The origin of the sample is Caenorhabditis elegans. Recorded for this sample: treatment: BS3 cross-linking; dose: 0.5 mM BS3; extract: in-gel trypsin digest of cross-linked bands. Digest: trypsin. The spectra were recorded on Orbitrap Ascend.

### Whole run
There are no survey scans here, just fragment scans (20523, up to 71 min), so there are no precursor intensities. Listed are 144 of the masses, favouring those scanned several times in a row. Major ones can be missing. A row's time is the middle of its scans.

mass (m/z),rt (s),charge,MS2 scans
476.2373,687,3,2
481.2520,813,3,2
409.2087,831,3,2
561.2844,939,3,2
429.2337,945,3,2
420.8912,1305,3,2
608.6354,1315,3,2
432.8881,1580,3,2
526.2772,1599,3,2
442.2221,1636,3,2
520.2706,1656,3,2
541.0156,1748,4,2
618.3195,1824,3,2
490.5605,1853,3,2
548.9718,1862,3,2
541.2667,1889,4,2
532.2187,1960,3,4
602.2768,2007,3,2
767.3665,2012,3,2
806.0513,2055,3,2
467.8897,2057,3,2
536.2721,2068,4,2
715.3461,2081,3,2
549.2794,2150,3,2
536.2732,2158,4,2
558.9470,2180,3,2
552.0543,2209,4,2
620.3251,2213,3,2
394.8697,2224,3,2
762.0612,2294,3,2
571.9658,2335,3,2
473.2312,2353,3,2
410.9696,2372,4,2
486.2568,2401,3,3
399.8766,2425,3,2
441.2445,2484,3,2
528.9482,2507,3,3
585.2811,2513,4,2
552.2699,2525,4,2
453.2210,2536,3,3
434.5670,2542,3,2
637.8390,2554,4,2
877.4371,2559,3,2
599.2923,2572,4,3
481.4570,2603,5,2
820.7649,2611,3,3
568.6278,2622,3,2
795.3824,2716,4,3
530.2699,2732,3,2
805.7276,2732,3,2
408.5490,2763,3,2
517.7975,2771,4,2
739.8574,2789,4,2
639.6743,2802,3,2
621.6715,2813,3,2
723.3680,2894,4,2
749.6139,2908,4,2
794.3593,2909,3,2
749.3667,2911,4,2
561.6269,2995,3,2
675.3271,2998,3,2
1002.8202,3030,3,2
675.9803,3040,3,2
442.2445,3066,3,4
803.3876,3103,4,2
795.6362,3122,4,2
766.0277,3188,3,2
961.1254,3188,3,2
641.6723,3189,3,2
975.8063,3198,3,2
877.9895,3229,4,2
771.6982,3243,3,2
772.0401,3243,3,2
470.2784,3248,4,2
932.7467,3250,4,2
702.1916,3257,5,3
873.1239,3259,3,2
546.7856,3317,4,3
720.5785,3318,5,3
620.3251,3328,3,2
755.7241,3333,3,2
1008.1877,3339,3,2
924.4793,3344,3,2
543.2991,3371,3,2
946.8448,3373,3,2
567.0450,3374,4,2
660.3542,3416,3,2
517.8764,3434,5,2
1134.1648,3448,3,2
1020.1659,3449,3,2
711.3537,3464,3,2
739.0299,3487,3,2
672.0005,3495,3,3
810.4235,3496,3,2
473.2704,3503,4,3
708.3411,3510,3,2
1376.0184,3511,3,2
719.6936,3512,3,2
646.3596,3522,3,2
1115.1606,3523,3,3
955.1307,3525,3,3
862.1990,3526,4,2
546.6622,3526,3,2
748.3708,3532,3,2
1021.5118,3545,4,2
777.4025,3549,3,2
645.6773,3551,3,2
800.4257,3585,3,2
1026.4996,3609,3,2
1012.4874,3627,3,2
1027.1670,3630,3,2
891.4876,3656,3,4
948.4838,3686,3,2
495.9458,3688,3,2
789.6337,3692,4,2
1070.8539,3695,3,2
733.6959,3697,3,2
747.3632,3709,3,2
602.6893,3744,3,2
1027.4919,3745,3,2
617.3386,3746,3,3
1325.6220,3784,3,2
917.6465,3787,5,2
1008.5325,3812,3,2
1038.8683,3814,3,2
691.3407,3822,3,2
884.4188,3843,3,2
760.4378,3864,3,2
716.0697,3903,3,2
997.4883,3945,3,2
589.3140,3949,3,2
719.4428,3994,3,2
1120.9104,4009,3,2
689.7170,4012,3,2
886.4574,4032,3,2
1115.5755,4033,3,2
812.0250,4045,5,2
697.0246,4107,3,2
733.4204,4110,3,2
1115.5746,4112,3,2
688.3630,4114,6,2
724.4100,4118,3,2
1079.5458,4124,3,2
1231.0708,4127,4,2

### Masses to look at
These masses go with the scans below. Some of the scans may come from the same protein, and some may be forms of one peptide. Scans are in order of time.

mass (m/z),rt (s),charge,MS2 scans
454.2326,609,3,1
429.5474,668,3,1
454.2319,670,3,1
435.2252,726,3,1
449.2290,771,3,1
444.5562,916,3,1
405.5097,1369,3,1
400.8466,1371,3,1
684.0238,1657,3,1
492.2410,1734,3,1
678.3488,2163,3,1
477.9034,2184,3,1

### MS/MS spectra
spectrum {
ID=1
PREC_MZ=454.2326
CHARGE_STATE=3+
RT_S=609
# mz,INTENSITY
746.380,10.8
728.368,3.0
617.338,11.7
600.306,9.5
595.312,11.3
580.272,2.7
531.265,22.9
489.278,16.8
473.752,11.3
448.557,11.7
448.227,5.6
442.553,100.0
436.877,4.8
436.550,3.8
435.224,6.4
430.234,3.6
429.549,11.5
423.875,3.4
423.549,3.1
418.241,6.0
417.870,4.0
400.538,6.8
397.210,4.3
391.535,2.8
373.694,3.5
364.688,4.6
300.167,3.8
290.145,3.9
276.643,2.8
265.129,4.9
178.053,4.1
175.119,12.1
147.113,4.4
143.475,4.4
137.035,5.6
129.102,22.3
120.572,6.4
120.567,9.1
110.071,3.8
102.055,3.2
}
Proposed peptide: [Carbamidomethyl]-NKDSIEQAKDR 80%; else NK[Carbamidomethyl]DSIEQAKDR 5%
Interpreted peaks for the leading candidate: 175.119 = y1, 290.145 = y2, 418.241 = y3, 489.278 = y4, 617.338 = y5, 746.380 = y6, 373.694 = y6++, 430.234 = y7++, 473.752 = y8++, 531.265 = y9++, 595.312 = y10++, 397.210 = y10+++, 300.167 = b2, 600.306 = y5-NH3, 728.368 = y6-H2O, 364.688 = y6-H2O++, 448.227 = prec-H2O+++, 448.557 = prec-NH3+++, 102.055 = imm E

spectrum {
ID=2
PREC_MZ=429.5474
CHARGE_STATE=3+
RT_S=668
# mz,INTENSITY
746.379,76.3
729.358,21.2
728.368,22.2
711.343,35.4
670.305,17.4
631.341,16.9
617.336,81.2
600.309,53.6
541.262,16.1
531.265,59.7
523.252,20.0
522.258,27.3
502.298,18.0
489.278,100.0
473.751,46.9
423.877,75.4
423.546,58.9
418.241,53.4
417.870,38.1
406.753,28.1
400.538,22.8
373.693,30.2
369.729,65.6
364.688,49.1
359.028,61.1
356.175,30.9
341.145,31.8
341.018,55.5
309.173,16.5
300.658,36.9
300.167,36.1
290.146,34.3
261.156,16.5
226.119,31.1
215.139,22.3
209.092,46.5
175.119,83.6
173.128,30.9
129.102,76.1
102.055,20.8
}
Proposed peptide: N[Ammonia-loss]KDSIEQAKDR 75%
Interpreted peaks: 175.119 = y1, 290.146 = y2, 418.241 = y3, 489.278 = y4, 617.336 = y5, 309.173 = y5++, 746.379 = y6, 373.693 = y6++, 473.751 = y8++, 531.265 = y9++, 226.119 = b2, 341.145 = b3, 541.262 = b5, 670.305 = b6, 600.309 = y5-NH3, 300.167 = y5-H2O++, 300.658 = y5-NH3++, 728.368 = y6-H2O, 729.358 = y6-NH3, 364.688 = y6-H2O++, 522.258 = y9-H2O++, 209.092 = b2-NH3, 523.252 = b5-H2O, 423.546 = prec-H2O+++, 423.877 = prec-NH3+++, 102.055 = imm E

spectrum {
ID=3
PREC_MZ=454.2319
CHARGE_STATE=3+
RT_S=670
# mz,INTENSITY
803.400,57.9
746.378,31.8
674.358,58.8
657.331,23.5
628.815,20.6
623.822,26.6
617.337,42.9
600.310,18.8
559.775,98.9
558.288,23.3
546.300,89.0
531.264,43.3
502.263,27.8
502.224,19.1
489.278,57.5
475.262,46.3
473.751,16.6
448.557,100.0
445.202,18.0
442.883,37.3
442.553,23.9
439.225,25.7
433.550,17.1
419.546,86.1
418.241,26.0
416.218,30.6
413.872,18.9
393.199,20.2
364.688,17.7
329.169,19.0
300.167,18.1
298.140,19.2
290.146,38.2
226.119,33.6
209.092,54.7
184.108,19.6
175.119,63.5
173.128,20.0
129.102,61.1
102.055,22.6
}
Proposed peptide: NKDSIEQAK[Carbamidomethyl]DR 50%; else NKDSIE[Carbamidomethyl]QAKDR 20%
Interpreted peaks for the leading candidate: 175.119 = y1, 290.146 = y2, 475.262 = y3, 546.300 = y4, 674.358 = y5, 803.400 = y6, 502.263 = y8++, 559.775 = y9++, 623.822 = y10++, 416.218 = y10+++, 445.202 = b4, 558.288 = b5, 657.331 = y5-NH3, 329.169 = y5-NH3++, 393.199 = y6-H2O++, 226.119 = b2-NH3, 448.557 = prec-NH3+++, 102.055 = imm E

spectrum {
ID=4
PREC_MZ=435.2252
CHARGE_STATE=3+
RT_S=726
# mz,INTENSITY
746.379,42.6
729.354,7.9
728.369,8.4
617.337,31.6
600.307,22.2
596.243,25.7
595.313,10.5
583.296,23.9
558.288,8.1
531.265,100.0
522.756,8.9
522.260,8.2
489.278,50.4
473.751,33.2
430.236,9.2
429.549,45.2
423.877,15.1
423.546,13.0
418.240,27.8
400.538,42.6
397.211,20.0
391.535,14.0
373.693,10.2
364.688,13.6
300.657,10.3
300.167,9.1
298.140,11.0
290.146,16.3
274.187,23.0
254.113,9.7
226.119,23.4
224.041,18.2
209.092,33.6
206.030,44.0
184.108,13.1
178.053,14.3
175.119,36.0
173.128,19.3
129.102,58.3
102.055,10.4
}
Proposed peptide: NKDSIEQAKDR 99%
Interpreted peaks: 175.119 = y1, 290.146 = y2, 418.240 = y3, 489.278 = y4, 617.337 = y5, 746.379 = y6, 373.693 = y6++, 430.236 = y7++, 473.751 = y8++, 531.265 = y9++, 595.313 = y10++, 397.211 = y10+++, 558.288 = b5, 600.307 = y5-NH3, 300.167 = y5-H2O++, 300.657 = y5-NH3++, 728.369 = y6-H2O, 729.354 = y6-NH3, 364.688 = y6-H2O++, 522.260 = y9-H2O++, 522.756 = y9-NH3++, 226.119 = b2-NH3, 429.549 = prec-NH3+++, 102.055 = imm E

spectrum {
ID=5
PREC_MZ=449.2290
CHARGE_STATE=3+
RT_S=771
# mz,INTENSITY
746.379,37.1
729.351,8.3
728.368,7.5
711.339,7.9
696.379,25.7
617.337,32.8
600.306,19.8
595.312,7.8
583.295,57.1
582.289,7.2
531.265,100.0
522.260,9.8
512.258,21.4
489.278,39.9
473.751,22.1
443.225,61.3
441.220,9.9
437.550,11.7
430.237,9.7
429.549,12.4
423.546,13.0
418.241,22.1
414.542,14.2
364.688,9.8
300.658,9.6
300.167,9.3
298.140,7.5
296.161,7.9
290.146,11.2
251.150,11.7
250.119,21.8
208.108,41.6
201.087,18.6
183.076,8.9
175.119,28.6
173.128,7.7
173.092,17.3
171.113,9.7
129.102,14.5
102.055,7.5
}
Relative to scan 4, the neutral mass is about 42.01 Da heavier. Recurring here: scan 4's y3, y4, y5, y6, y7++, y8++, y9++ and y10++.
Proposed peptide: [Acetyl]-NKDSIEQAKDR 85%
Interpreted peaks: 175.119 = y1, 290.146 = y2, 418.241 = y3, 489.278 = y4, 617.337 = y5, 746.379 = y6, 430.237 = y7++, 473.751 = y8++, 531.265 = y9++, 595.312 = y10++, 300.167 = y5-H2O++, 728.368 = y6-H2O, 364.688 = y6-H2O++, 522.260 = y9-H2O++, 582.289 = b5-H2O, 443.225 = prec-H2O+++, 102.055 = imm E

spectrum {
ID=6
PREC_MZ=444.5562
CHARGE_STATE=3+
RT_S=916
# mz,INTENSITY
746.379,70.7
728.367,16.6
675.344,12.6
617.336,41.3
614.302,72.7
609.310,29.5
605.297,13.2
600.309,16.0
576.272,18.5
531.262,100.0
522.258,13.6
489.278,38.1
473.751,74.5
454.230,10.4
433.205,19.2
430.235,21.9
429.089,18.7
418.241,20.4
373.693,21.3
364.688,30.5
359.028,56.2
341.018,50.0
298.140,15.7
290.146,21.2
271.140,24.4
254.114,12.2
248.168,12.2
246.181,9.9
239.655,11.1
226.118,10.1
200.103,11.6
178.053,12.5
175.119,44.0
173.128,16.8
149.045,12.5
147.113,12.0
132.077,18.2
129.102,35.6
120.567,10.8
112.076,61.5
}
Relative to scan 4, the neutral mass is about 27.99 Da heavier. The peaks in common include that scan's y3, y4, y5, y6, y6++, y7++, y8++ and y9++. Shifted by that mass, divided by the ion's charge: that scan's y10++ to 609.310.
Proposed peptide: NK[Formyl]DSIEQAKDR 90%
Interpreted peaks: 175.119 = y1, 290.146 = y2, 418.241 = y3, 489.278 = y4, 617.336 = y5, 746.379 = y6, 373.693 = y6++, 430.235 = y7++, 473.751 = y8++, 531.262 = y9++, 609.310 = y10++, 271.140 = b2, 600.309 = y5-NH3, 728.367 = y6-H2O, 364.688 = y6-H2O++, 522.258 = y9-H2O++, 254.114 = b2-NH3, 200.103 = int. QA

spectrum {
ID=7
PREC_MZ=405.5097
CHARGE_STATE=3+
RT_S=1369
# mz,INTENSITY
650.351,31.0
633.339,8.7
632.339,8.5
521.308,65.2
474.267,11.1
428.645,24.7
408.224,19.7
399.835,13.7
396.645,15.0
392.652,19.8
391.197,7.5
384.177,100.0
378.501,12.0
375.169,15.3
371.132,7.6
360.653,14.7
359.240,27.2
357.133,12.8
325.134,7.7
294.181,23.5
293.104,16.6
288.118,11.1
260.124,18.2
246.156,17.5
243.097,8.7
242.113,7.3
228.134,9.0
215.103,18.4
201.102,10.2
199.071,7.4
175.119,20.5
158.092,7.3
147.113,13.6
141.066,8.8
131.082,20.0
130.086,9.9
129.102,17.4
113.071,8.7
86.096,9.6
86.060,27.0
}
Proposed peptide: M[Oxidation]GQLEQDIAR with a calcium ion in place of two protons (+37.947 Da) (unlocalised) 40%
Interpreted peaks: 175.119 = y1, 246.156 = y2, 359.240 = y3, 474.267 = y4, 158.092 = y1-NH3, 141.066 = b2-CH4SO, 384.177 = prec-CH4SO+++, 399.835 = prec-NH3+++, 86.096 = imm L/I

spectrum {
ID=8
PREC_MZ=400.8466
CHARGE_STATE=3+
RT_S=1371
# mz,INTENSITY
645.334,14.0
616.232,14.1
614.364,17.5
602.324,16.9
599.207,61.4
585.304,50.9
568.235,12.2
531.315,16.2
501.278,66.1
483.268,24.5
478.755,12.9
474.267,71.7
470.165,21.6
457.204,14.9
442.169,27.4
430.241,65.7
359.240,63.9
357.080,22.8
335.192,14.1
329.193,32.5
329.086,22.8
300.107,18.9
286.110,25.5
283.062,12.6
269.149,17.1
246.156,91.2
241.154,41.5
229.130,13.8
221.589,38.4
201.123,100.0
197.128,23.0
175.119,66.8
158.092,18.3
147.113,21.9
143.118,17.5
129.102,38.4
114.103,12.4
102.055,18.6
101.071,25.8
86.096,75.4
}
Proposed peptide: unidentified

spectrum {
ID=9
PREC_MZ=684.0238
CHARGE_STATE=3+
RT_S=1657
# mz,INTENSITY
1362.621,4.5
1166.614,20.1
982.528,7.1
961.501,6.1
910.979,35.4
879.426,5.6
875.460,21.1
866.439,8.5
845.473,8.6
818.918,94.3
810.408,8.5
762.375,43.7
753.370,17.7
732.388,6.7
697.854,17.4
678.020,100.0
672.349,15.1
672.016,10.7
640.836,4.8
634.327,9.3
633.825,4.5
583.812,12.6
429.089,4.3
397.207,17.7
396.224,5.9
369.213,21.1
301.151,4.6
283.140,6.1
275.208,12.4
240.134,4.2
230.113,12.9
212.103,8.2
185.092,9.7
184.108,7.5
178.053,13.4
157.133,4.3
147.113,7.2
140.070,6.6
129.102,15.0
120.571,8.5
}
Proposed peptide: QTAIIENNPSHLEQAEKK 99%
Interpreted peaks: 147.113 = y1, 275.208 = y2, 732.388 = y6, 845.473 = y7, 982.528 = y8, 1166.614 = y10, 583.812 = y10++, 640.836 = y11++, 697.854 = y12++, 762.375 = y13++, 818.918 = y14++, 875.460 = y15++, 910.979 = y16++, 961.501 = y17++, 230.113 = b2, 301.151 = b3, 129.102 = y1-H2O, 810.408 = y14-NH3++, 212.103 = b2-H2O, 283.140 = b3-H2O, 396.224 = b4-H2O, 397.207 = b4-NH3, 753.370 = b7-NH3, 866.439 = b8-H2O, 879.426 = b16-H2O++, 678.020 = prec-H2O+++, 185.092 = int. PS

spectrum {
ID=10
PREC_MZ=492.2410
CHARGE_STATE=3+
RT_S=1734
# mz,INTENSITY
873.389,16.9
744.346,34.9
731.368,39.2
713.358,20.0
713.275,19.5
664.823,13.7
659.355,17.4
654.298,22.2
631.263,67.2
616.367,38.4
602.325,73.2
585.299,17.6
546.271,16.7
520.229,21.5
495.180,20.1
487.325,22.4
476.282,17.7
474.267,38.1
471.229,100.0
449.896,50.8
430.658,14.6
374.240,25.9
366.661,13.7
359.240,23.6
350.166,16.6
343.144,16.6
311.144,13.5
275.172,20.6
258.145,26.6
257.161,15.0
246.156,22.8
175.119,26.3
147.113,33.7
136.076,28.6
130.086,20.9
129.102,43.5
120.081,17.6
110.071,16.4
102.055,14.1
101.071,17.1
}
Proposed peptide: [Carbamyl]-DRMGQLEQDIAR 50%
Interpreted peaks: 175.119 = y1, 246.156 = y2, 359.240 = y3, 474.267 = y4, 602.325 = y5, 731.368 = y6, 631.263 = b5, 744.346 = b6, 873.389 = b7, 585.299 = y5-NH3, 713.358 = y6-H2O, 101.071 = imm Q, 102.055 = imm E

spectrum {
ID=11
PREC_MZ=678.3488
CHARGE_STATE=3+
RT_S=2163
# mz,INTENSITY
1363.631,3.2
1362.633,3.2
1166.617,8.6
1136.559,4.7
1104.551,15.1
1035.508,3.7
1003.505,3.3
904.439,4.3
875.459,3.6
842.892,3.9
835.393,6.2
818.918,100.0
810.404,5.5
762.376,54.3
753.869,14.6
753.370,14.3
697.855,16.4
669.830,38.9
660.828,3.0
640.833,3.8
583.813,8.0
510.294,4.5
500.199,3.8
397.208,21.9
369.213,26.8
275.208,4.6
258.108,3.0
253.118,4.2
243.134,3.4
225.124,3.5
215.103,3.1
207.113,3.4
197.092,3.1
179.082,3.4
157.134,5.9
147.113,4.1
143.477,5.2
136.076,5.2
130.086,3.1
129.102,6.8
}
Relative to scan 9, the neutral mass is about 17.03 Da lighter. Recurring here: scan 9's y2, y10, y10++, y11++, y12++, y13++, y14++ and y15++.
Proposed peptide: [Gln->pyro-Glu]-QTAIIENNPSHLEQAEKK 90%
Interpreted peaks: 147.113 = y1, 275.208 = y2, 1166.617 = y10, 583.813 = y10++, 640.833 = y11++, 697.855 = y12++, 762.376 = y13++, 818.918 = y14++, 875.459 = y15++, 397.208 = b4, 510.294 = b5, 753.370 = b7, 129.102 = y1-H2O, 130.086 = y1-NH3, 753.869 = y13-NH3++, 810.404 = y14-NH3++, 369.213 = a4, 225.124 = int. IE-H2O, 243.134 = int. IE, 258.108 = int. EQ

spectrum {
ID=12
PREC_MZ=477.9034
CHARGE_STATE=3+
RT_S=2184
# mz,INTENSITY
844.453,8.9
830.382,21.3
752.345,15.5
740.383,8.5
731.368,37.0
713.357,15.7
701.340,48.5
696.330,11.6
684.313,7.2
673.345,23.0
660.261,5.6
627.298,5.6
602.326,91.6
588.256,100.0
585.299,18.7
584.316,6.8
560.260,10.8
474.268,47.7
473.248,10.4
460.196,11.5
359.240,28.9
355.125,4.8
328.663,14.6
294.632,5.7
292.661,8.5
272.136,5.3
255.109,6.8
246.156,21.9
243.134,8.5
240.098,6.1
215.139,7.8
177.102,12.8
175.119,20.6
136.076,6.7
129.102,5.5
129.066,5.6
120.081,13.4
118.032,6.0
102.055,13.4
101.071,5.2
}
Proposed peptide: DRMGQLEQDIAR 99%
Interpreted peaks: 175.119 = y1, 246.156 = y2, 359.240 = y3, 474.268 = y4, 602.326 = y5, 731.368 = y6, 844.453 = y7, 272.136 = b2, 460.196 = b4, 588.256 = b5, 294.632 = b5++, 701.340 = b6, 830.382 = b7, 584.316 = y5-H2O, 585.299 = y5-NH3, 292.661 = y5-H2O++, 713.357 = y6-H2O, 255.109 = b2-NH3, 684.313 = b6-NH3, 560.260 = a5, 673.345 = a6, 215.139 = int. LE-CO, 243.134 = int. LE, 101.071 = imm Q, 102.055 = imm E

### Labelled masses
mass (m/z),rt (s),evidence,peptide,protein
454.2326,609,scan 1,[Carbamidomethyl]-NKDSIEQAKDR (site uncertain),dpy-27
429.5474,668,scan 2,N[Ammonia-loss]KDSIEQAKDR (uncertain),"dpy-27, if the peptide is right"
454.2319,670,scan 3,NKDSIEQAK[Carbamidomethyl]DR (only a guess),"dpy-27, if the peptide is right"
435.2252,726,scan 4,NKDSIEQAKDR,dpy-27
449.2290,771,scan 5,[Acetyl]-NKDSIEQAKDR,dpy-27
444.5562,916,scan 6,NK[Formyl]DSIEQAKDR,dpy-27
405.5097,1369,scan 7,M[Oxidation]GQLEQDIAR with a calcium ion in place of two protons (+37.947 Da) (unlocalised) (only a guess),"dpy-27, if the peptide is right"
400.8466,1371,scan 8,unknown,-
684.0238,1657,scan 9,QTAIIENNPSHLEQAEKK,dpy-27
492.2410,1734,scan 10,[Carbamyl]-DRMGQLEQDIAR (uncertain),"dpy-27, if the peptide is right"
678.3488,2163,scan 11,[Gln->pyro-Glu]-QTAIIENNPSHLEQAEKK,dpy-27
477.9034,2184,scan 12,DRMGQLEQDIAR,dpy-27

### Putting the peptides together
- Scans 1, 4, 5, 6, 9, 11 and 12: 3 peptides of Chromosome condensation protein dpy-27 (dpy-27, P48996). These scans cover residues 914-952 of its 1469 residues. Scans 2, 3, 7 and 10 may belong here too.